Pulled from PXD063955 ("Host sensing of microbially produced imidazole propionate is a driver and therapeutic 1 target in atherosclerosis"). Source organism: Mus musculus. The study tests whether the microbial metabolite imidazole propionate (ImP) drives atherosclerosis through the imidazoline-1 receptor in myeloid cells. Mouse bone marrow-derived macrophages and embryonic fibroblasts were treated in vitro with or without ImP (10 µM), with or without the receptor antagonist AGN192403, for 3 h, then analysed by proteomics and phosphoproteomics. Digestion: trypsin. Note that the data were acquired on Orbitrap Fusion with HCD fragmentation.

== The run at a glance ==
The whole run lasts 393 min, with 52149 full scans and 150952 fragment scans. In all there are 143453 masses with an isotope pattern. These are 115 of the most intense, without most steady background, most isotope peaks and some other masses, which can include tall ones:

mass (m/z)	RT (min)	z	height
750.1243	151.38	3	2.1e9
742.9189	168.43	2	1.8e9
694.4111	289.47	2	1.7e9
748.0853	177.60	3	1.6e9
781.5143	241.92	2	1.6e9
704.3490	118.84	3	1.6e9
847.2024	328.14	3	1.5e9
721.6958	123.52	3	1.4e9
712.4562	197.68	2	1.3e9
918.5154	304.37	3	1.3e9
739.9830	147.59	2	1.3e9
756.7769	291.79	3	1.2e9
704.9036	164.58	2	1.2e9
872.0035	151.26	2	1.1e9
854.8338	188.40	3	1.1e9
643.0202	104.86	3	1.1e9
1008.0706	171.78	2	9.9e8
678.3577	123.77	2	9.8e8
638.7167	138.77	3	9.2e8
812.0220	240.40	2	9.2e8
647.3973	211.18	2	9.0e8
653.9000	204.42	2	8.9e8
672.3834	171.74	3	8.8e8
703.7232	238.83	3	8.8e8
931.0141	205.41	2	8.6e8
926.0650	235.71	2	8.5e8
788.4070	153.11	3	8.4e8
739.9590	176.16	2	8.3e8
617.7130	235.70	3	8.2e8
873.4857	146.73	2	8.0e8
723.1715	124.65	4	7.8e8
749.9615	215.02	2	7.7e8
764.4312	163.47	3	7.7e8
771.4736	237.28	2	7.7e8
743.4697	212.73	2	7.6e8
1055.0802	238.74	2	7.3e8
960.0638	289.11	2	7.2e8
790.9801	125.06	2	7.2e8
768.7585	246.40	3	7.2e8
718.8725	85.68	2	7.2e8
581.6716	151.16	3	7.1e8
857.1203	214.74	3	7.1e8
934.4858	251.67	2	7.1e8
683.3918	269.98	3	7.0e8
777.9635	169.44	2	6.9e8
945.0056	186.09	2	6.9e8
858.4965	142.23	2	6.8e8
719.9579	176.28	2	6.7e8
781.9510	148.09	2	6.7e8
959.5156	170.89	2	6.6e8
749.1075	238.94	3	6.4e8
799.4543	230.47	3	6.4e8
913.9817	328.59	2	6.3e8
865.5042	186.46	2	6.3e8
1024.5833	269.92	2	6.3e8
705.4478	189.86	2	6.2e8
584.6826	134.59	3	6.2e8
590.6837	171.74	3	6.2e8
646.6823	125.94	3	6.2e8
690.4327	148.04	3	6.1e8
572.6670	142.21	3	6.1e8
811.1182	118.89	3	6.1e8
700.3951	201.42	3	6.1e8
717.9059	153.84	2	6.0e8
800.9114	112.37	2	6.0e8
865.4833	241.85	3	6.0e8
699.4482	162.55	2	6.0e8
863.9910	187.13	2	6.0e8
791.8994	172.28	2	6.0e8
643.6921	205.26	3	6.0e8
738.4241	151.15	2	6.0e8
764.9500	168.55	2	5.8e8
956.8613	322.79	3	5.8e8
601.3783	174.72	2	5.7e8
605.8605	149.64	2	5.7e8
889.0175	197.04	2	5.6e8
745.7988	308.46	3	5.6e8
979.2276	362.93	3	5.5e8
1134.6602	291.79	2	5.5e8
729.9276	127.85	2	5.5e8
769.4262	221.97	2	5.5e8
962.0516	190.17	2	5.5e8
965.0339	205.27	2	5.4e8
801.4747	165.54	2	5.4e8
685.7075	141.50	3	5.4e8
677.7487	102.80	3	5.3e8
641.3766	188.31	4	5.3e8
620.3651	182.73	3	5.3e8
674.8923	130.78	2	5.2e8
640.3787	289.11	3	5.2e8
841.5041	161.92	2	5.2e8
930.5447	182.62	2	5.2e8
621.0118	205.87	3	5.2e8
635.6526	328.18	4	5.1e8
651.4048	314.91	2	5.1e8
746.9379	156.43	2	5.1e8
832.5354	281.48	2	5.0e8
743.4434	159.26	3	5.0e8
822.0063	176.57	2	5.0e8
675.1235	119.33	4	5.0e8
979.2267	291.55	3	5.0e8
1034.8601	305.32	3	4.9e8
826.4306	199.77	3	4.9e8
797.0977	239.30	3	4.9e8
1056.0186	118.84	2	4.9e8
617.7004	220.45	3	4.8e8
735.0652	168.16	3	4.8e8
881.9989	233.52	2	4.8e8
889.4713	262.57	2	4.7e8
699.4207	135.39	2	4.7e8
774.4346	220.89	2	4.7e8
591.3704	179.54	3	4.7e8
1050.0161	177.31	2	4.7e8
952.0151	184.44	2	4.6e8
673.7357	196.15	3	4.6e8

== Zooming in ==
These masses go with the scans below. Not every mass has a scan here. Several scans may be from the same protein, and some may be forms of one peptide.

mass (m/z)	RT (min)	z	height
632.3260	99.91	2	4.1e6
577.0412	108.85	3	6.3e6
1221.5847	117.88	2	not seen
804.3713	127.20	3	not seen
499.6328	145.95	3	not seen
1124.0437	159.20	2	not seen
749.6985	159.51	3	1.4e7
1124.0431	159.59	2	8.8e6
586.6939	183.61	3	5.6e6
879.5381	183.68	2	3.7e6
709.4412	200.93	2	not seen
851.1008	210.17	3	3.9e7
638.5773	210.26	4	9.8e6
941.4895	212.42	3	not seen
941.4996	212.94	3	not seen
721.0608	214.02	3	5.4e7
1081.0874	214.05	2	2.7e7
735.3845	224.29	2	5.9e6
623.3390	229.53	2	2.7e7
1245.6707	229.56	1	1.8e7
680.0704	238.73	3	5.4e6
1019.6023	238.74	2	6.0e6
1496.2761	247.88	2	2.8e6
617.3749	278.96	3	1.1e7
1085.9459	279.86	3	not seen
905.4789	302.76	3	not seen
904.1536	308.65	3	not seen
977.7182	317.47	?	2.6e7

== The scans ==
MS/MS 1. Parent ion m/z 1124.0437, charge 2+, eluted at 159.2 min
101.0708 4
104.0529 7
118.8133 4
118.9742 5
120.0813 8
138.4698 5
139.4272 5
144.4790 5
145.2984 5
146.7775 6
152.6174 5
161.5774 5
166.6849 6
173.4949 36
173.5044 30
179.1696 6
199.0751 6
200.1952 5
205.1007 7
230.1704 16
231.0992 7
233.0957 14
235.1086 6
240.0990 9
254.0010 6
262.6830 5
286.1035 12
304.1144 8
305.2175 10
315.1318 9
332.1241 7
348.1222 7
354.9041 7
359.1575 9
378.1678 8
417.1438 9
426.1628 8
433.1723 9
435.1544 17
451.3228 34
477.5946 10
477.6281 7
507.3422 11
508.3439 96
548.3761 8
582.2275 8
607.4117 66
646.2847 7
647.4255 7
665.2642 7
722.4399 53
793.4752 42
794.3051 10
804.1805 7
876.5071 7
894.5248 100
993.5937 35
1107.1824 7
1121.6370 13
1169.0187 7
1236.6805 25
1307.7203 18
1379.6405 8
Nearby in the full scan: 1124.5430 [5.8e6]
Possible identities:
#1 MTDSFTEQADQVTADVGK(+304.21)	0.99
Peak identities: 894.52 y6+, 508.34 y2+, 607.41 y3+, 722.44 y4+, 793.48 y5+, 993.59 y7+, 451.32 y1+, 1236.68 y9+, 1307.72 y10+, 435.15 b4+, 233.10 b2+, 1121.64 y8+, 286.10 int(TDS-H2O), 305.22 whole tag, 794.31 b7-H2O+, 417.14 b4-H2O+, 359.16 int(TEQ), 315.13 int(QAD), 582.23 b5+, 378.17 int(FTE), 120.08 Imm-F, 304.11 int(TDS), 231.10 int(TE), 348.12 b3+, 665.26 b6-H2O+, 876.51 y6-H2O+, 205.10 a2+, 104.05 Imm-M, 235.11 int(SF), 101.07 Imm-Q

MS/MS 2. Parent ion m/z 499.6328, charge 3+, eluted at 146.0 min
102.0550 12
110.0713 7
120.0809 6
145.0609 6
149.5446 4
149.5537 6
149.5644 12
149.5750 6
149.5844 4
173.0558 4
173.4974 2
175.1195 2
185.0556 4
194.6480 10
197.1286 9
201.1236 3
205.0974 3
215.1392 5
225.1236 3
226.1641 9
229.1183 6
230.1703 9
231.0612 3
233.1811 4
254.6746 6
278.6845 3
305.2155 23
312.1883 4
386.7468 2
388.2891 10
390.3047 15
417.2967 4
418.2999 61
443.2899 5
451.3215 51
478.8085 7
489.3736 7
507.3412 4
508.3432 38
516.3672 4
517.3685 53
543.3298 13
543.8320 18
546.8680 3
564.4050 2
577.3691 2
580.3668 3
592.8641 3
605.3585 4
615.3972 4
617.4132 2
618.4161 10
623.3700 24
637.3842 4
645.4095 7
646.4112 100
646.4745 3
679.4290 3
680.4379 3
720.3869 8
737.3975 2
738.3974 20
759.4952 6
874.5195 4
Possible identities:
#1 (+304.21)-IYHRDGK(+304.21)	0.65
Peak identities: 418.30 b1+, 451.32 y1+, 508.34 y2+, 623.37 y3+, 305.22 whole tag, 390.30 a1+, 226.16 y1++, 110.07 Imm-H, 254.67 y2++, 605.36 y3-H2O+, 312.19 y3++, 874.52 b4+

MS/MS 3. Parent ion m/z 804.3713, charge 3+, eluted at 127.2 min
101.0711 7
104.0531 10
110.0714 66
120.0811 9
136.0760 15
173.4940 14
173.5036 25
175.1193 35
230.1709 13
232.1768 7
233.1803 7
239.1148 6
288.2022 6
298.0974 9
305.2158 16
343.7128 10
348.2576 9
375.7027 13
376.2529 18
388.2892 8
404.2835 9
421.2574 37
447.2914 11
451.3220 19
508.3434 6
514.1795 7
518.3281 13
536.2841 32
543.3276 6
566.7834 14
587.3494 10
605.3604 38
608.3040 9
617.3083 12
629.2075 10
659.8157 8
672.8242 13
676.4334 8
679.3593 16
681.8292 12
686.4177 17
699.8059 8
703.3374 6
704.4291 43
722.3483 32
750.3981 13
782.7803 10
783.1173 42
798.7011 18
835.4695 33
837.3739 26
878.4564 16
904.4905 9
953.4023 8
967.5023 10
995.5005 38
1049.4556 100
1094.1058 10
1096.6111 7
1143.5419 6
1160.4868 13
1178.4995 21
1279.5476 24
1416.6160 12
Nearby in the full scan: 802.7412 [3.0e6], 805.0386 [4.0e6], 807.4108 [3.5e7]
Possible identities:
#1 (+304.21)-AAASVMC(+57.02)HTEPDDADDFVR	0.99
Peak identities: 1049.46 y9+, 110.07 Imm-H, 704.43 b5+, 605.36 b4+, 995.50 b7+, 421.26 y3+, 175.12 y1+, 835.47 b6+, 536.28 y4+, 722.35 y6+, 837.37 y7+, 1279.55 y11+, 1178.50 y10+, 798.70 prec-NH3+++, 376.25 b1+, 686.42 b5-H2O+, 305.22 whole tag, 566.78 b8++, 672.82 b10-H2O++, 518.33 b3+, 1160.49 y10-H2O+, 617.31 b9++, 1416.62 y12+, 681.83 b10++, 447.29 b2+, 967.50 a7+, 587.35 b4-H2O+, 629.21 int(PDDADD), 104.05 Imm-M, 120.08 Imm-F, 608.30 b9-H2O++, 298.10 int(C(+57.02)H), 348.26 a1+, 699.81 y12-H2O++, 676.43 a5+, 514.18 int(PDDAD), 239.11 int(HT)

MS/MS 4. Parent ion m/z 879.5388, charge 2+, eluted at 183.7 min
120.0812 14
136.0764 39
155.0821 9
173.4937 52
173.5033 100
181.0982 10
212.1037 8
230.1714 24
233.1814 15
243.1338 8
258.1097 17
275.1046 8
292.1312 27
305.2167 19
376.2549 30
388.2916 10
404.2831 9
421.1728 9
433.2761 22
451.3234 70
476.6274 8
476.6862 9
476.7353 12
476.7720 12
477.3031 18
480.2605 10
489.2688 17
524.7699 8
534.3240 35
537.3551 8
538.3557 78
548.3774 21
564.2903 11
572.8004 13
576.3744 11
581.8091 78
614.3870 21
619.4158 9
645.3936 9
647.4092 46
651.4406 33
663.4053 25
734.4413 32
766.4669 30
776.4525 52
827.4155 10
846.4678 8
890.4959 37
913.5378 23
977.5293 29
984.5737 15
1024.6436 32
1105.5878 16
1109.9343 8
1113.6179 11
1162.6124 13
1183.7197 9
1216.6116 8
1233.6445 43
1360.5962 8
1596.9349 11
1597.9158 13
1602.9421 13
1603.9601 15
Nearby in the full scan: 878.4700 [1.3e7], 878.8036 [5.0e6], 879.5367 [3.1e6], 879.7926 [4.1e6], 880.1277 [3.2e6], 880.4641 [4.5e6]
Possible identities:
#1 (+304.21)-ATVSAPSLLYK(+304.21)	0.99
Peak identities: 451.32 y1+, 136.08 Imm-Y, 734.44 b5+, 1024.64 y6+, 376.25 b1+, 663.41 b4+, 614.39 y2+, 548.38 a3+, 305.22 whole tag, 477.30 b2+, 576.37 b3+, 645.39 b4-H2O+
Probably mixed in: (+304.21)-QTIENSQGAYQEAFDISK(+304.21), 3+, precursor 879.79. Ions: 534.32 b2+, 538.36 y2+, 647.41 b3+, 651.44 y3+, 766.47 y4+, 776.45 b4+, 890.50 b5+, 913.54 y5+, 977.53 b6+, 984.57 y6+, 1105.59 b7+, 1113.62 y7+, 1162.61 b8+, 1233.64 b9+

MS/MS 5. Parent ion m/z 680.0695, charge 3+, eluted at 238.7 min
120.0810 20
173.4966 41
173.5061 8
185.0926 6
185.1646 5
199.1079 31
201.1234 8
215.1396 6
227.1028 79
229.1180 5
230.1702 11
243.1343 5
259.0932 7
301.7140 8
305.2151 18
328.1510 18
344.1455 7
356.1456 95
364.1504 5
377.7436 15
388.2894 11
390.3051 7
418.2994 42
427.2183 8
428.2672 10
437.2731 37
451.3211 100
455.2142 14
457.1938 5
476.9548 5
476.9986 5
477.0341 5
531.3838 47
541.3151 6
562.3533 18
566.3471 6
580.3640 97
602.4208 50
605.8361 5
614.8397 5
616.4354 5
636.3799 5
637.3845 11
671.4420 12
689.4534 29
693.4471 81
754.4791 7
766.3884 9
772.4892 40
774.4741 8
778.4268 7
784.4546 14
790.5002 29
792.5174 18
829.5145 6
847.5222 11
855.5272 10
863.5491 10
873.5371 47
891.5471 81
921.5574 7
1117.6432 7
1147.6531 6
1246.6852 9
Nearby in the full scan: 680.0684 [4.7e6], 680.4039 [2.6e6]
Possible identities:
#1 (+304.21)-LLASTTPEEVLEK(+304.21)	0.99
Peak identities: 451.32 y1+, 580.36 y2+, 356.15 int(PEE), 693.45 y3+, 891.55 b6+, 227.10 int(PE), 602.42 b3+, 873.54 b6-H2O+, 531.38 b2+, 418.30 b1+, 772.49 b5-H2O+, 199.11 int(TP), 790.50 b5+, 689.45 b4+, 305.22 whole tag, 328.15 int(TPE), 792.52 y4+, 562.35 y2-H2O+, 455.21 int(PEEV), 671.44 b4-H2O+, 863.55 a6+, 1246.69 b9+, 201.12 int(EV-CO), 921.56 y5+, 259.09 int(EE), 1117.64 b8+, 390.31 a1+, 1147.65 y7+, 215.14 int(LE-CO), 243.13 int(LE), 457.19 int(TPEE), 229.12 int(EV)

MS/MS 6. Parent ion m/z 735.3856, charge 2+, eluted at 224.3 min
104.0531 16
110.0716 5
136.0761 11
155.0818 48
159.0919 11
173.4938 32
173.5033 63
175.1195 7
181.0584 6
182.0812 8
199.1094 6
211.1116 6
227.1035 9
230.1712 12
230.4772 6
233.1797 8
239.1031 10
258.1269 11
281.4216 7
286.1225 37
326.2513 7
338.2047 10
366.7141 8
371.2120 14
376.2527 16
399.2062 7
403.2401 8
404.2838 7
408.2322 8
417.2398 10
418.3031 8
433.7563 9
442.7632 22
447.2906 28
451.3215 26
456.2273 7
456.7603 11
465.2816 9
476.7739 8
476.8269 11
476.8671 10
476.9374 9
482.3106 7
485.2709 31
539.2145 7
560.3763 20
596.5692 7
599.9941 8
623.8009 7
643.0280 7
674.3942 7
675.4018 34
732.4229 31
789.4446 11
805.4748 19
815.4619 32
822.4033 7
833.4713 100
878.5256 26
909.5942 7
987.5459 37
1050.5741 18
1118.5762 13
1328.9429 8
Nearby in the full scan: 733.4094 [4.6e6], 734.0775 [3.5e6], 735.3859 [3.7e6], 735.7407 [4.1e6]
Possible identities:
#1 (+304.21)-AALDGTPGMIGY	0.99
Peak identities: 833.47 b6+, 987.55 b8+, 286.12 int(PGM), 675.40 b4+, 815.46 b6-H2O+, 732.42 b5+, 447.29 b2+, 560.38 b3+, 805.47 a6+, 104.05 Imm-M, 376.25 b1+, 136.08 Imm-Y, 239.10 y2+, 182.08 y1+, 399.21 int(PGMI), 456.23 int(PGMIG)

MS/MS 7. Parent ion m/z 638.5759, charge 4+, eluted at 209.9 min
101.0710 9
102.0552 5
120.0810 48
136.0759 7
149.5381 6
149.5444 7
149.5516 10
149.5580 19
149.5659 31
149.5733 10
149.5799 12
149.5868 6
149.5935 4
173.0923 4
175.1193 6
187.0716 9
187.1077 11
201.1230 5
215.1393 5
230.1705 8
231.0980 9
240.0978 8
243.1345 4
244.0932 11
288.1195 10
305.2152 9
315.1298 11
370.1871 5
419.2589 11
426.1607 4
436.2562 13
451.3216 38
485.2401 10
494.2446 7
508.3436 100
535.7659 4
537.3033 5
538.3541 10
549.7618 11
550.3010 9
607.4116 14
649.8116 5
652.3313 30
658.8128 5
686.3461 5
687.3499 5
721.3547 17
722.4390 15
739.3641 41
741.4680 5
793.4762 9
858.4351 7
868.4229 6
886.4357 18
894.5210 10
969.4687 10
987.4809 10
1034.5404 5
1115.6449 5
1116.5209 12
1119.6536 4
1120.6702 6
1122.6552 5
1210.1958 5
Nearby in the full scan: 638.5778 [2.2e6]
Relative to scan 1, this peptide measures about 304.20 Da heavier. Shared peaks include that scan's y1+, y2+, y3+, y4+, y5+ and y6+. Shifted by that mass: that scan's b2+ to 537.30, b3+ to 652.33, b4+ to 739.36, b5+ to 886.44.
Possible identities:
#1 (+304.21)-MTDSFTEQADQVTADVGK(+304.21)	0.99
Peak identities: 508.34 y2+, 120.08 Imm-F, 739.36 b4+, 451.32 y1+, 652.33 b3+, 886.44 b5+, 721.35 b4-H2O+, 722.44 y4+, 607.41 y3+, 436.26 b1+, 1116.52 b7+, 315.13 int(QAD), 244.09 int(DQ), 288.12 int(TAD), 894.52 y6+, 969.47 b6-H2O+, 987.48 b6+, 793.48 y5+, 187.07 int(AD), 305.22 whole tag, 101.07 Imm-Q, 231.10 int(TE), 858.44 a5+, 868.42 b5-H2O+, 537.30 b2+, 201.12 int(VT), 102.06 Imm-E, 173.09 int(TA)

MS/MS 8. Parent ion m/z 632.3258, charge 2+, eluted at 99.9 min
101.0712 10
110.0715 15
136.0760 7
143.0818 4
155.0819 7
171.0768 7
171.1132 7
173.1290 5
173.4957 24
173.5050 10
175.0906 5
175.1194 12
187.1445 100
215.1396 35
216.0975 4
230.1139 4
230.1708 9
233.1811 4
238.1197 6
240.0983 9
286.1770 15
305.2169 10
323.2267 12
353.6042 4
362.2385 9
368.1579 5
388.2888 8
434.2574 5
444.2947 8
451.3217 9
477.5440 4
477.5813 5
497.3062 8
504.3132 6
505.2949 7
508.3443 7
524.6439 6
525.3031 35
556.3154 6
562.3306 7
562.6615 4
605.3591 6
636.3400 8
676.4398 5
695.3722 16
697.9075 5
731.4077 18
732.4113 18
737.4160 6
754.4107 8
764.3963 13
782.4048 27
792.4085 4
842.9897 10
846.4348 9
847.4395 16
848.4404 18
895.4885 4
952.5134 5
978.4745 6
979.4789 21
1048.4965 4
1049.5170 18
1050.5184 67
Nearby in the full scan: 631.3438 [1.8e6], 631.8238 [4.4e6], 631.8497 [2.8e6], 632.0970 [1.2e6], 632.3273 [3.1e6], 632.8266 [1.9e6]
Possible identities: unknown

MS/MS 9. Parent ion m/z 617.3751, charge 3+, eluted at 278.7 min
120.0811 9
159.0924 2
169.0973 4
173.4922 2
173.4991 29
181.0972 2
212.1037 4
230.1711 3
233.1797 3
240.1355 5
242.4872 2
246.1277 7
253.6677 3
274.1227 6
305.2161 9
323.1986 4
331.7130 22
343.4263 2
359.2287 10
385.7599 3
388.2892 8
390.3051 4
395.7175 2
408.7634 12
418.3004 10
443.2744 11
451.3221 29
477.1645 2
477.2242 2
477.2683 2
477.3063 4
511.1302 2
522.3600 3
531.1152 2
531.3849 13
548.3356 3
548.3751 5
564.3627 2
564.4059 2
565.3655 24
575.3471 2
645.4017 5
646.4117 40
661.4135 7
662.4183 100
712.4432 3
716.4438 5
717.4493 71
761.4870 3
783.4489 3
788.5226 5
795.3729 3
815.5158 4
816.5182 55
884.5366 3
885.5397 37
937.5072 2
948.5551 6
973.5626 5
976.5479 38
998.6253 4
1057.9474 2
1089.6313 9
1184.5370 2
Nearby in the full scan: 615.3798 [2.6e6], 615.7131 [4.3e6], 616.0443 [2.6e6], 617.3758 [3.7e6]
Possible identities:
#1 (+304.21)-LLDAVC(+57.02)LVPNK(+304.21)	0.99
Peak identities: 662.42 y3+, 717.45 b4+, 816.52 b5+, 646.41 b3+, 976.55 b6+, 451.32 y1+, 565.37 y2+, 331.71 y3++, 531.38 b2+, 418.30 b1+, 1089.63 b7+, 305.22 whole tag, 246.13 int(C(+57.02)L-CO), 948.56 a6+, 274.12 int(C(+57.02)L), 788.52 a5+, 212.10 int(PN), 390.31 a1+, 323.20 y3-NH3++, 548.34 y2-NH3+, 761.49 y4+

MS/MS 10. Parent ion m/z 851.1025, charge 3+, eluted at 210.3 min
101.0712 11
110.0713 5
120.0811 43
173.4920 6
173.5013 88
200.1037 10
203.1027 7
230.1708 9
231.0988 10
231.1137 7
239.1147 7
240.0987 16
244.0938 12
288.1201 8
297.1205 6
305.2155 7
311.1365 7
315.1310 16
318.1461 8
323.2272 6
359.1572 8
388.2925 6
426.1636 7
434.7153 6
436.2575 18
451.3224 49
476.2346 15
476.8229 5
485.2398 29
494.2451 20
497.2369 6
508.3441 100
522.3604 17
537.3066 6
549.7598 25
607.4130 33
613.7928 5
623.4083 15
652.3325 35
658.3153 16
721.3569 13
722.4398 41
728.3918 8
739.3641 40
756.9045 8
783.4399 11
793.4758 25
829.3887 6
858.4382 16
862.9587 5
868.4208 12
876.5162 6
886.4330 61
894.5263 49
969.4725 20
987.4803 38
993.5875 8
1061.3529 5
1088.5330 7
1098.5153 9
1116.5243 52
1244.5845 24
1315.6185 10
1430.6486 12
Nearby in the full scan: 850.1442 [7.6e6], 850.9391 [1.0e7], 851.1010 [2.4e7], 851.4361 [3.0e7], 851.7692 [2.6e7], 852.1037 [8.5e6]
The same neutral mass as scan 7, in a different charge state and at about the same time. Recurring here: that scan's b6+, b7+, y1+, y2+, y3+, y4+, y5+ and y6+.
Possible identities:
#1 (+304.21)-MTDSFTEQADQVTADVGK(+304.21)	0.99
Peak identities: 508.34 y2+, 886.43 b5+, 1116.52 b7+, 451.32 y1+, 894.53 y6+, 120.08 Imm-F, 722.44 y4+, 739.36 b4+, 987.48 b6+, 652.33 b3+, 607.41 y3+, 793.48 y5+, 1244.58 b8+, 969.47 b6-H2O+, 436.26 b1+, 315.13 int(QAD), 858.44 a5+, 721.36 b4-H2O+, 1430.65 b10+, 244.09 int(DQ), 868.42 b5-H2O+, 101.07 Imm-Q, 1315.62 b9+, 231.10 int(TE), 200.10 int(QA), 1098.52 b7-H2O+, 288.12 int(TAD), 359.16 int(TEQ), 993.59 y7+, 1088.53 a7+, 305.22 whole tag, 203.10 int(TE-CO), 537.31 b2+, 876.52 y6-H2O+

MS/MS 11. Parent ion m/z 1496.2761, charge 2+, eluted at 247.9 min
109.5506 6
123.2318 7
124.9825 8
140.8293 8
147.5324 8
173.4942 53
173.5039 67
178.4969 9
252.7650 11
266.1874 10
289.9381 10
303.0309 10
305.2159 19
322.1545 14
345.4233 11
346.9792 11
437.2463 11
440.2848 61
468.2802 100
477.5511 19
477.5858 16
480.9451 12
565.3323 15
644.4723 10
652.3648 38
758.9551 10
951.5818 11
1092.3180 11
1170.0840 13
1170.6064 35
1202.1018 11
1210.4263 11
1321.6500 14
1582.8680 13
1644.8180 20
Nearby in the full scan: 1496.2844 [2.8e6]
Possible identities:
#1 (+304.21)-YPSPPVGSVSAPNLPTAEENLEYVR picked at isotope +1	0.60
Peak identities: 468.28 b1+, 440.28 a1+, 652.36 b3+, 1644.82 y14+, 305.22 whole tag, 565.33 b2+, 1170.08 y22++, 437.25 y3+

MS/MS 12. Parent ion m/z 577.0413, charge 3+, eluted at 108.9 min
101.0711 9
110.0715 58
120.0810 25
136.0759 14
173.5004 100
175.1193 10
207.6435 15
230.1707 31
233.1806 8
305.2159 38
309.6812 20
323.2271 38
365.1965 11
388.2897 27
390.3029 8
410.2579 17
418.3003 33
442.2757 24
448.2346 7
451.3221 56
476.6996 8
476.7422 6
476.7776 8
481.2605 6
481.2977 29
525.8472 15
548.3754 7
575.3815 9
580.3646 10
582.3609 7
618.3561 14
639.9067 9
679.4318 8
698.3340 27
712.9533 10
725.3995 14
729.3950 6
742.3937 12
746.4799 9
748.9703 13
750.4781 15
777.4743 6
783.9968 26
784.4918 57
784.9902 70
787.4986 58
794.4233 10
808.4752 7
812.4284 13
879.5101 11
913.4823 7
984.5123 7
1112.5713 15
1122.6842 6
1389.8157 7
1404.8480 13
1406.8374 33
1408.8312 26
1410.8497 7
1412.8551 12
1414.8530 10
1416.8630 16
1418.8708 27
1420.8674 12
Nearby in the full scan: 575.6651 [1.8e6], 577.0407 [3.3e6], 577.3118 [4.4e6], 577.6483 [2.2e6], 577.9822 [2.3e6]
Possible identities:
#1 (+304.21)-LK(+304.21)AEVEK(+304.21)	0.90
Peak identities: 451.32 y1+, 305.22 whole tag, 418.30 b1+, 525.85 b4++, 879.51 y5+, 580.36 y2+, 575.38 b5++, 639.91 b6++, 390.30 a1+, 679.43 y3+, 808.48 y4+

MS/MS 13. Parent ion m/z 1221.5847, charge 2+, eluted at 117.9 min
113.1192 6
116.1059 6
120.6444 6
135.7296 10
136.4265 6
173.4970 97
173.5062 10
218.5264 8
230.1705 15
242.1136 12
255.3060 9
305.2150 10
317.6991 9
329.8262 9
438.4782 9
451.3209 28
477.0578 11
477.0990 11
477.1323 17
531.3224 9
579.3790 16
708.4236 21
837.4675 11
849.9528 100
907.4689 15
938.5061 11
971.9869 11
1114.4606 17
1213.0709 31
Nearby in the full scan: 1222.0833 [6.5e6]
Possible identities:
#1 (+42.01)-AQEEEDVRDYNLTEEQK(+304.21)	0.99
Peak identities: 849.95 y11++, 1213.07 prec-NH3++, 451.32 y1+, 708.42 y3+, 1114.46 b9+, 579.38 y2+, 907.47 y12++, 242.11 b2+, 971.99 y13++, 837.47 y4+, 938.51 y5+, 305.22 whole tag

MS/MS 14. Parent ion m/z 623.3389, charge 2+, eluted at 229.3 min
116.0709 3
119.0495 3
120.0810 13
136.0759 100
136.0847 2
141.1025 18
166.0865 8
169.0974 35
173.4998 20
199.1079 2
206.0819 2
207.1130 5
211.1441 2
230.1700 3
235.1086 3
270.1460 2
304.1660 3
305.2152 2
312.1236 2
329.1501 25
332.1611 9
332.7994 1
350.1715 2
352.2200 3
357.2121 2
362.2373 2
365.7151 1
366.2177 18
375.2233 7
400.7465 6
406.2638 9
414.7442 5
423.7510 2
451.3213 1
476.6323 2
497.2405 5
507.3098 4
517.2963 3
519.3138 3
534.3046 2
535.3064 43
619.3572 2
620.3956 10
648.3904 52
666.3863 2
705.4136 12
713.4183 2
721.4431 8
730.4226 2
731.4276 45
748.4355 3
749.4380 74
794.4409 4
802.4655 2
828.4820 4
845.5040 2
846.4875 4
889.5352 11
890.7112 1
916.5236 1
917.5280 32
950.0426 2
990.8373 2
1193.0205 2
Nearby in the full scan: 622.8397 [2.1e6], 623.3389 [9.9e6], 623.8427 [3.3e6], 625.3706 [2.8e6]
Possible identities:
#1 (+304.21)-TELTPAYF	0.99
Peak identities: 136.08 Imm-Y, 749.44 b4+, 648.39 b3+, 731.43 b4-H2O+, 535.31 b2+, 169.10 int(PA), 917.53 b6+, 329.15 y2+, 141.10 int(PA-CO), 120.08 Imm-F, 889.54 a6+, 620.40 a3+, 406.26 b1+, 332.16 int(PAY), 721.44 a4+, 166.09 y1+, 497.24 y4+, 207.11 int(AY-CO), 846.49 b5+, 507.31 a2+, 828.48 b5-H2O+, 517.30 b2-H2O+, 235.11 int(AY), 270.15 int(TPA), 305.22 whole tag, 199.11 int(TP)

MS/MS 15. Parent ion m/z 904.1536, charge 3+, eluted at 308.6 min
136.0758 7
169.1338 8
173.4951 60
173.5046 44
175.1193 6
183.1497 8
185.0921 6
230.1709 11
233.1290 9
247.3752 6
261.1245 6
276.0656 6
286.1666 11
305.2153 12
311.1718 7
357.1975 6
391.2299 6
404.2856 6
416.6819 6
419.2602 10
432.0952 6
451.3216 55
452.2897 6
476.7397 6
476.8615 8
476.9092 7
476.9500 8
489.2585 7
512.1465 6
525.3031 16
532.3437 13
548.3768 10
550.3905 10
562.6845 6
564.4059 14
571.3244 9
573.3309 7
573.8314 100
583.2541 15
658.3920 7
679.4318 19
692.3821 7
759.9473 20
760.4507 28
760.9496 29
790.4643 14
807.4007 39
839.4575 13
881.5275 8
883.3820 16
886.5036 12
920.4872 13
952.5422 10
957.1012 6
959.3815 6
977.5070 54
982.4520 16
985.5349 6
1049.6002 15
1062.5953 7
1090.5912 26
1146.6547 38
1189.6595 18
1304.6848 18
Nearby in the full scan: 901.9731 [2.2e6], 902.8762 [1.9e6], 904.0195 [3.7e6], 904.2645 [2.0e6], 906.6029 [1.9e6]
Possible identities:
#1 (+304.21)-NLC(+57.02)DLGIVDPYPPLC(+57.02)DIK(+304.21)	0.99
Peak identities: 573.83 y7++, 451.32 y1+, 977.51 b6+, 807.40 b4+, 1146.65 y7+, 1090.59 b7+, 679.43 y3+, 1304.68 b9+, 1189.66 b8+, 525.30 y6++, 583.25 int(PPLC(+57.02)D), 1049.60 y6+, 564.41 y2+, 920.49 b5+, 532.34 b2+, 839.46 y4+, 305.22 whole tag, 952.54 y5+, 419.26 b1+, 233.13 int(PY-CO), 136.08 Imm-Y, 1062.60 a7+, 276.07 int(C(+57.02)D), 261.12 int(PY)

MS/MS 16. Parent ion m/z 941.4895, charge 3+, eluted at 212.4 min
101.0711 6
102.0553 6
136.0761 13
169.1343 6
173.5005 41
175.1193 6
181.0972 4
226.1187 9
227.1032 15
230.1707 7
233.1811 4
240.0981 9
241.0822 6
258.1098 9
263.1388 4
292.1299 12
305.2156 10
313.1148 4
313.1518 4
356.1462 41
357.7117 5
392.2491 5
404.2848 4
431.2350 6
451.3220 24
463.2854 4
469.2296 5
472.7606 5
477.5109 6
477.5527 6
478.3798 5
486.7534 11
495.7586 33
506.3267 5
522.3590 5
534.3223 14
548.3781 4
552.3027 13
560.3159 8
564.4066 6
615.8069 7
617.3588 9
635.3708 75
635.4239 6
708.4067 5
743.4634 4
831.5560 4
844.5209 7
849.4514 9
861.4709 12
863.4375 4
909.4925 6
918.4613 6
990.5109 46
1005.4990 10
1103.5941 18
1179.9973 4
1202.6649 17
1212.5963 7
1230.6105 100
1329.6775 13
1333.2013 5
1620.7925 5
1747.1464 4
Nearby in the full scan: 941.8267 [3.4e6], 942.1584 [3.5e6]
Possible identities:
#1 (+304.21)-SAATPEELVYQVPQSTQELSGAGR	0.99
Peak identities: 1230.61 y12+, 635.37 b4+, 990.51 b7+, 356.15 int(PEE), 1103.59 b8+, 1202.66 b9+, 227.10 int(PE), 534.32 b3+, 1329.68 y13+, 136.08 Imm-Y, 861.47 b6+, 292.13 int(YQ), 305.22 whole tag, 1005.50 y10+, 226.12 int(PQ), 240.10 int(QE-H2O), 617.36 b4-H2O+, 258.11 int(QE), 560.32 y6+, 1212.60 y12-H2O+, 615.81 y12++, 175.12 y1+, 102.06 Imm-E, 101.07 Imm-Q, 918.46 y9+, 506.33 a3+, 1620.79 y15+, 469.23 int(PEEL), 392.25 b1+, 463.29 b2+, 263.14 int(VY), 313.15 int(PQS)

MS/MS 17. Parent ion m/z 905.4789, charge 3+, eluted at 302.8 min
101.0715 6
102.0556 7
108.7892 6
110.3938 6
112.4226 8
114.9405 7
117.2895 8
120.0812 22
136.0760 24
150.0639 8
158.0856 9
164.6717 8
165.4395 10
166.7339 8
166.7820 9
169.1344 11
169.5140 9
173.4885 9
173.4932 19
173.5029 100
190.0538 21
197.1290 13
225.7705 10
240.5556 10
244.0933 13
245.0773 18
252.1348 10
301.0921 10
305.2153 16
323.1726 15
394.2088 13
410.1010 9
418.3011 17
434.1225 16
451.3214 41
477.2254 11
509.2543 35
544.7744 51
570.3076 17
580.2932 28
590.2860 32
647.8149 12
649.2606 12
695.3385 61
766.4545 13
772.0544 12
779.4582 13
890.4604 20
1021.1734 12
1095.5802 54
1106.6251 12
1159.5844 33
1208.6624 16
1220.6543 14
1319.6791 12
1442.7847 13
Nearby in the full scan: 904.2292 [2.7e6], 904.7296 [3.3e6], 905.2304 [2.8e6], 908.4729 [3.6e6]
Possible identities:
#1 (+304.21)-N(+0.98)SGMPPGAAAIAVLPVTLDTPM(+15.99)NR	0.55
Peak identities: 695.34 b4+, 1095.58 y22-H2O++, 1159.58 b10+, 580.29 y10++, 1208.66 y11-CH4SO+, 305.22 whole tag, 1442.78 b13+

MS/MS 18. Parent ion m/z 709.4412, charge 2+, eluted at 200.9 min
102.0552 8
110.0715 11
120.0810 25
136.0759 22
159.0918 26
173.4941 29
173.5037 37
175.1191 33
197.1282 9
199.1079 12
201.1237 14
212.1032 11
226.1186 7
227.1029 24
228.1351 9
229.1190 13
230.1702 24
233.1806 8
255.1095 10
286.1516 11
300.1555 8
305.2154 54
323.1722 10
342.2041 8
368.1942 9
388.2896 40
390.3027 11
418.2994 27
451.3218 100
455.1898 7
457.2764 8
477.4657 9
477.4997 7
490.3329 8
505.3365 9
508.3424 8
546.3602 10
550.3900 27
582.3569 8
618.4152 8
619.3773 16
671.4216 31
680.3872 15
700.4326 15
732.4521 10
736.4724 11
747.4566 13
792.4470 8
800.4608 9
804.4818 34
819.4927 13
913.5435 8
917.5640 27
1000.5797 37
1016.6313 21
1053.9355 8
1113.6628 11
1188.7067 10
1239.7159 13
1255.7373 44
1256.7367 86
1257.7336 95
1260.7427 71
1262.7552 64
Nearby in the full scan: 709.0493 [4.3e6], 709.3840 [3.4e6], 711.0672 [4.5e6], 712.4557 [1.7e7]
Possible identities:
#1 (+304.21)-LSLEGIVVQR	0.99
Peak identities: 305.22 whole tag, 1000.58 y9+, 804.48 b5+, 175.12 y1+, 671.42 y6+, 418.30 b1+, 917.56 b6+, 1016.63 b7+, 700.43 prec-H2O++, 747.46 b4+, 390.30 a1+, 286.15 y2-NH3+, 505.34 b2+, 800.46 y7+, 300.16 int(LEG), 913.54 y8+, 457.28 y8++, 102.06 Imm-E, 618.42 b3+

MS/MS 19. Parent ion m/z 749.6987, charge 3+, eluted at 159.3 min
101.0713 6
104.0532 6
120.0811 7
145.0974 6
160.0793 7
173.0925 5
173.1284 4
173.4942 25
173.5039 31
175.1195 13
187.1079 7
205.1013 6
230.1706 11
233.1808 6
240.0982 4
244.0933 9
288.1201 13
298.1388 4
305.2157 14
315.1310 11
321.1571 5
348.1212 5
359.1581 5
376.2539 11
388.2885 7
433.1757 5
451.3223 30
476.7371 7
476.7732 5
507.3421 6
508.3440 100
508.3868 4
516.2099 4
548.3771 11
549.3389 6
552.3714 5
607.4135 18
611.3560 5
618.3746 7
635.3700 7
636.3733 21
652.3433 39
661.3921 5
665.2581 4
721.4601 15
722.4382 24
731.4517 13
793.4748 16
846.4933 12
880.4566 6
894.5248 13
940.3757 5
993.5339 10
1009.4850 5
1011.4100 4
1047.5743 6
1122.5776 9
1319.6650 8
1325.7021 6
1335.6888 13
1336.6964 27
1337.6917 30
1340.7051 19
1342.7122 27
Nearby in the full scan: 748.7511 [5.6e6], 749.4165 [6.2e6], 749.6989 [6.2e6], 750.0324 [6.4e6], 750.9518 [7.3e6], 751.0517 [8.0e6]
Same neutral mass as scan 1, at another charge and at about the same time. The peaks in common include that scan's b3+, y1+, y2+, y3+, y4+, y5+ and y6+.
Possible identities:
#1 MTDSFTEQADQVTADVGK(+304.21)	0.99
Peak identities: 508.34 y2+, 451.32 y1+, 722.44 y4+, 607.41 y3+, 793.47 y5+, 305.22 whole tag, 288.12 int(TAD), 894.52 y6+, 315.13 int(QAD), 120.08 Imm-F, 101.07 Imm-Q, 205.10 a2+, 104.05 Imm-M, 940.38 b8+, 359.16 int(TEQ), 348.12 b3+, 665.26 b6-H2O+, 1011.41 b9+

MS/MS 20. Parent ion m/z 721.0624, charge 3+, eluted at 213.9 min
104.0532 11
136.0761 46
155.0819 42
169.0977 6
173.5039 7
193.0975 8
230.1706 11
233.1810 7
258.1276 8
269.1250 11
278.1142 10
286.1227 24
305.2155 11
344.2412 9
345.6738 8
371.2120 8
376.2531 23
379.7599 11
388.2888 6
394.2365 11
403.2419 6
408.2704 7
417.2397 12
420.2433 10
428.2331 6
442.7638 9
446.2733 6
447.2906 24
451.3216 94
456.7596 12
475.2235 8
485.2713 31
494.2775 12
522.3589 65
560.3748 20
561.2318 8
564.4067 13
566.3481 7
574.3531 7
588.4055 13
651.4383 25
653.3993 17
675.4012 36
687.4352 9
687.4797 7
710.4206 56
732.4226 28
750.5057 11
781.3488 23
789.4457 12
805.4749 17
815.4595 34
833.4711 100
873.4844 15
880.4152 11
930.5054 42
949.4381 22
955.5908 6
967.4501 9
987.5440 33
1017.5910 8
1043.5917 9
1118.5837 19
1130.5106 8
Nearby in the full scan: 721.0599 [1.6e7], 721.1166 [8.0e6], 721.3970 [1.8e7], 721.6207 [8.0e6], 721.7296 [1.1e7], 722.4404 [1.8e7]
Against scan 6, the neutral mass is about 691.41 Da heavier. Recurring here: that scan's b1+, b2+, b3+, b4+, b5+, b6+ and b8+. Shifted by that mass: scan 6's y1+ to 873.48 (y5+ here).
Possible identities:
#1 (+304.21)-AALDGTPGMIGYGMAK(+304.21)	0.99
Peak identities: 833.47 b6+, 451.32 y1+, 522.36 y2+, 710.42 y4+, 136.08 Imm-Y, 155.08 int(PG), 675.40 b4+, 815.46 b6-H2O+, 987.54 b8+, 732.42 b5+, 447.29 b2+, 286.12 int(PGM), 376.25 b1+, 560.37 b3+, 1118.58 b9+, 805.47 a6+, 653.40 y3+, 873.48 y5+, 305.22 whole tag, 104.05 Imm-M, 278.11 int(GYG), 1043.59 y7+

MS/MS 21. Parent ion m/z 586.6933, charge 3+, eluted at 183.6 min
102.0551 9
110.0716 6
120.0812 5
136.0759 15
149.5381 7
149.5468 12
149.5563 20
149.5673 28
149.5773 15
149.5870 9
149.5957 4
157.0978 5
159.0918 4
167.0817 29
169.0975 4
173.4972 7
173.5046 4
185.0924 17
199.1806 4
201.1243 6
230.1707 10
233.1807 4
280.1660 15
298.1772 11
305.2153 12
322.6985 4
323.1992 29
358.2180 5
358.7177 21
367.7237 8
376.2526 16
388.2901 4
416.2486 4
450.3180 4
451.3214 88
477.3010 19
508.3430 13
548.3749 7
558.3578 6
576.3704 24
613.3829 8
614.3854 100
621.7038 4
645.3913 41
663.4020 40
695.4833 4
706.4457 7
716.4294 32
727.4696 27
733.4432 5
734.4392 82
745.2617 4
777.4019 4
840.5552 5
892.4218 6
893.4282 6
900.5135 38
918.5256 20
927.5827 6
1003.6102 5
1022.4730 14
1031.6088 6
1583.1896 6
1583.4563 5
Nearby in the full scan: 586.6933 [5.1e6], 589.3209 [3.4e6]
The same neutral mass as scan 4, in a different charge state and at about the same time. Shared peaks include that scan's b1+, b2+, b3+, b4+, b5+, y1+ and y2+.
Possible identities:
#1 (+304.21)-ATVSAPSLLYK(+304.21)	0.99
Peak identities: 614.39 y2+, 451.32 y1+, 734.44 b5+, 645.39 b4-H2O+, 663.40 b4+, 900.51 b7-H2O+, 716.43 b5-H2O+, 167.08 int(PS-H2O), 727.47 y3+, 576.37 b3+, 918.53 b7+, 477.30 b2+, 185.09 int(PS), 376.25 b1+, 136.08 Imm-Y, 280.17 int(PSL-H2O), 305.22 whole tag, 298.18 int(PSL), 706.45 a5+, 548.37 a3+, 1031.61 b8+, 201.12 int(TV), 558.36 b3-H2O+, 927.58 y5+, 157.10 int(PS-CO), 840.56 y4+, 1003.61 a8+, 169.10 int(AP)

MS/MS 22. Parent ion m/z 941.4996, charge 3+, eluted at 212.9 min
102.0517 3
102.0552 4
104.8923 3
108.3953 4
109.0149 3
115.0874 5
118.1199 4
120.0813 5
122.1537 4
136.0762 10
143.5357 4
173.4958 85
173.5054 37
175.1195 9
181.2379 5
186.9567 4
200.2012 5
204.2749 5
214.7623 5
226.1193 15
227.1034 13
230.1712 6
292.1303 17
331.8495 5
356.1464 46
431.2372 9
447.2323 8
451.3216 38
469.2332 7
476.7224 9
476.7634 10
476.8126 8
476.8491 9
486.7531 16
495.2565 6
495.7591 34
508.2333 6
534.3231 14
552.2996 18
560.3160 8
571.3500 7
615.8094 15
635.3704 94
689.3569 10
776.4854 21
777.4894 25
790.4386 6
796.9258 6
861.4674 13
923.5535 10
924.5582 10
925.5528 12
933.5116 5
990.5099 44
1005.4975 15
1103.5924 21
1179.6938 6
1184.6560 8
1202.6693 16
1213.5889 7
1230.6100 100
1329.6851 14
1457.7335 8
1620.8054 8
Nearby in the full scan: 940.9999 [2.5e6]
Same precursor as scan 16. Shared peaks include scan 16's b9+, y1+, y6+, y10+, y12+, y12++, y13+ and y15+.
Possible identities:
#1 (+304.21)-SAATPEELVYQVPQSTQELSGAGR	0.90
Peak identities: 1230.61 y12+, 635.37 b4+, 356.15 int(PEE), 990.51 b7+, 1103.59 b8+, 292.13 int(YQ), 1202.67 b9+, 1005.50 y10+, 226.12 int(PQ), 615.81 y12++, 534.32 b3+, 1329.69 y13+, 861.47 b6+, 227.10 int(PE), 689.36 y7+, 136.08 Imm-Y, 175.12 y1+, 1184.66 b9-H2O+, 447.23 y5+, 1620.81 y15+, 560.32 y6+, 1457.73 y14+, 469.23 int(PEEL), 1213.59 y12-NH3+, 102.06 Imm-E

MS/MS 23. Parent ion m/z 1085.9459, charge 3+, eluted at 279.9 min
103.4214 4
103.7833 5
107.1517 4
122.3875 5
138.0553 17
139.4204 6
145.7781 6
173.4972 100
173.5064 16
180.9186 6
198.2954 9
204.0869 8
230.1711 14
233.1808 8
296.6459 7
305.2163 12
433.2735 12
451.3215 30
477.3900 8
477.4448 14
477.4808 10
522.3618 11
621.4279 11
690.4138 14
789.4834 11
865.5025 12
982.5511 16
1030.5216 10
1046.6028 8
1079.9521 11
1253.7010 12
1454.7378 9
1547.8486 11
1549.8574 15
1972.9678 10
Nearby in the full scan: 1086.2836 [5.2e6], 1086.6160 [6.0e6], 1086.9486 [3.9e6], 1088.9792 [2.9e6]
Possible identities:
#1 (+304.21)-GAVSAVQQELDK(+304.21)ESGALVDEVAK(+304.21)	0.90
Peak identities: 451.32 y1+, 982.55 b13++, 690.41 b5+, 865.50 y5+, 433.27 b2+, 1253.70 b19++, 305.22 whole tag, 522.36 y2+, 789.48 b6+, 1079.95 prec-H2O+++, 621.43 y3+

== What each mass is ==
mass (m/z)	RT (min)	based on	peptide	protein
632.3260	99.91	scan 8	unassigned	-
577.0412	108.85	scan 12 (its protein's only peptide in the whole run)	(+304.21)-LK(+304.21)AEVEK(+304.21)	Mnd1 (or a close relative) (rests on one peptide)
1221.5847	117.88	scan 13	(+42.01)-AQEEEDVRDYNLTEEQK(+304.21)	Zbtb8os
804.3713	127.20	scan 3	(+304.21)-AAASVMC(+57.02)HTEPDDADDFVR	Tex30
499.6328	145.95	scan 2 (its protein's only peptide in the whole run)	(+304.21)-IYHRDGK(+304.21) (uncertain)	Pik3r3, if the peptide is right (rests on one peptide)
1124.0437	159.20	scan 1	MTDSFTEQADQVTADVGK(+304.21)	Qdpr
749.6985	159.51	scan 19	MTDSFTEQADQVTADVGK(+304.21)	Qdpr
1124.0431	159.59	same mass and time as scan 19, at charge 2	MTDSFTEQADQVTADVGK(+304.21)	Qdpr
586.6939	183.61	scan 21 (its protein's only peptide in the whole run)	(+304.21)-ATVSAPSLLYK(+304.21)	Ascc1 (rests on one peptide)
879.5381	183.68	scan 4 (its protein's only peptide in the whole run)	(+304.21)-ATVSAPSLLYK(+304.21)	Ascc1 (rests on one peptide)
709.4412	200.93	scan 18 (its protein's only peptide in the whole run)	(+304.21)-LSLEGIVVQR	Gtf2f2 (rests on one peptide)
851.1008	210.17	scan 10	(+304.21)-MTDSFTEQADQVTADVGK(+304.21)	Qdpr
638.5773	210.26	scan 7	(+304.21)-MTDSFTEQADQVTADVGK(+304.21)	Qdpr
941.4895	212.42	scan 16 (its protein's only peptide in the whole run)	(+304.21)-SAATPEELVYQVPQSTQELSGAGR	Dcbld2 (rests on one peptide)
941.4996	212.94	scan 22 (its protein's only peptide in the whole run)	(+304.21)-SAATPEELVYQVPQSTQELSGAGR	Dcbld2 (rests on one peptide)
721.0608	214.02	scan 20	(+304.21)-AALDGTPGMIGYGMAK(+304.21)	Qdpr
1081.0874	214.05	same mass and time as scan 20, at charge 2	(+304.21)-AALDGTPGMIGYGMAK(+304.21)	Qdpr
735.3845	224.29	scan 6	(+304.21)-AALDGTPGMIGY	Qdpr
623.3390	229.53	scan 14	(+304.21)-TELTPAYF	Qdpr
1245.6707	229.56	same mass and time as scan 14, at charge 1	(+304.21)-TELTPAYF	Qdpr
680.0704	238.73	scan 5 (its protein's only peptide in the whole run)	(+304.21)-LLASTTPEEVLEK(+304.21)	UPF0235 protein C15orf40 homolog (Q9CRC3) (rests on one peptide)
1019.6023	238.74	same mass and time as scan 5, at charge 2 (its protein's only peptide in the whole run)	(+304.21)-LLASTTPEEVLEK(+304.21)	UPF0235 protein C15orf40 homolog (Q9CRC3) (rests on one peptide)
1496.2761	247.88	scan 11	(+304.21)-YPSPPVGSVSAPNLPTAEENLEYVR picked at isotope +1 (uncertain)	Crkl, if the peptide is right
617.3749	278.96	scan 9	(+304.21)-LLDAVC(+57.02)LVPNK(+304.21)	Tex30
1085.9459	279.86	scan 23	(+304.21)-GAVSAVQQELDK(+304.21)ESGALVDEVAK(+304.21)	Metap2
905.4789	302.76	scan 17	(+304.21)-N(+0.98)SGMPPGAAAIAVLPVTLDTPM(+15.99)NR (uncertain)	Qdpr, if the peptide is right
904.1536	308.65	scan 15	(+304.21)-NLC(+57.02)DLGIVDPYPPLC(+57.02)DIK(+304.21)	Metap2
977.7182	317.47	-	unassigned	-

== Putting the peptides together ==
- Scans 1, 6, 7, 10, 14, 19 and 20: 4 peptides of Dihydropteridine reductase (Qdpr, Q8BVI4). These scans cover residues 53-70, 136-151 and 234-241 of its 241 residues. Scan 17 may belong here too.
- Scans 3 and 9: 2 peptides of Testis-expressed protein 30 (Tex30, Q3TUU5). These scans cover residues 16-26 and 107-125 of its 225 residues.
- Scans 15 and 23: 2 peptides of Methionine aminopeptidase 2 (Metap2, O08663). These scans cover residues 47-69 and 434-451 of its 478 residues.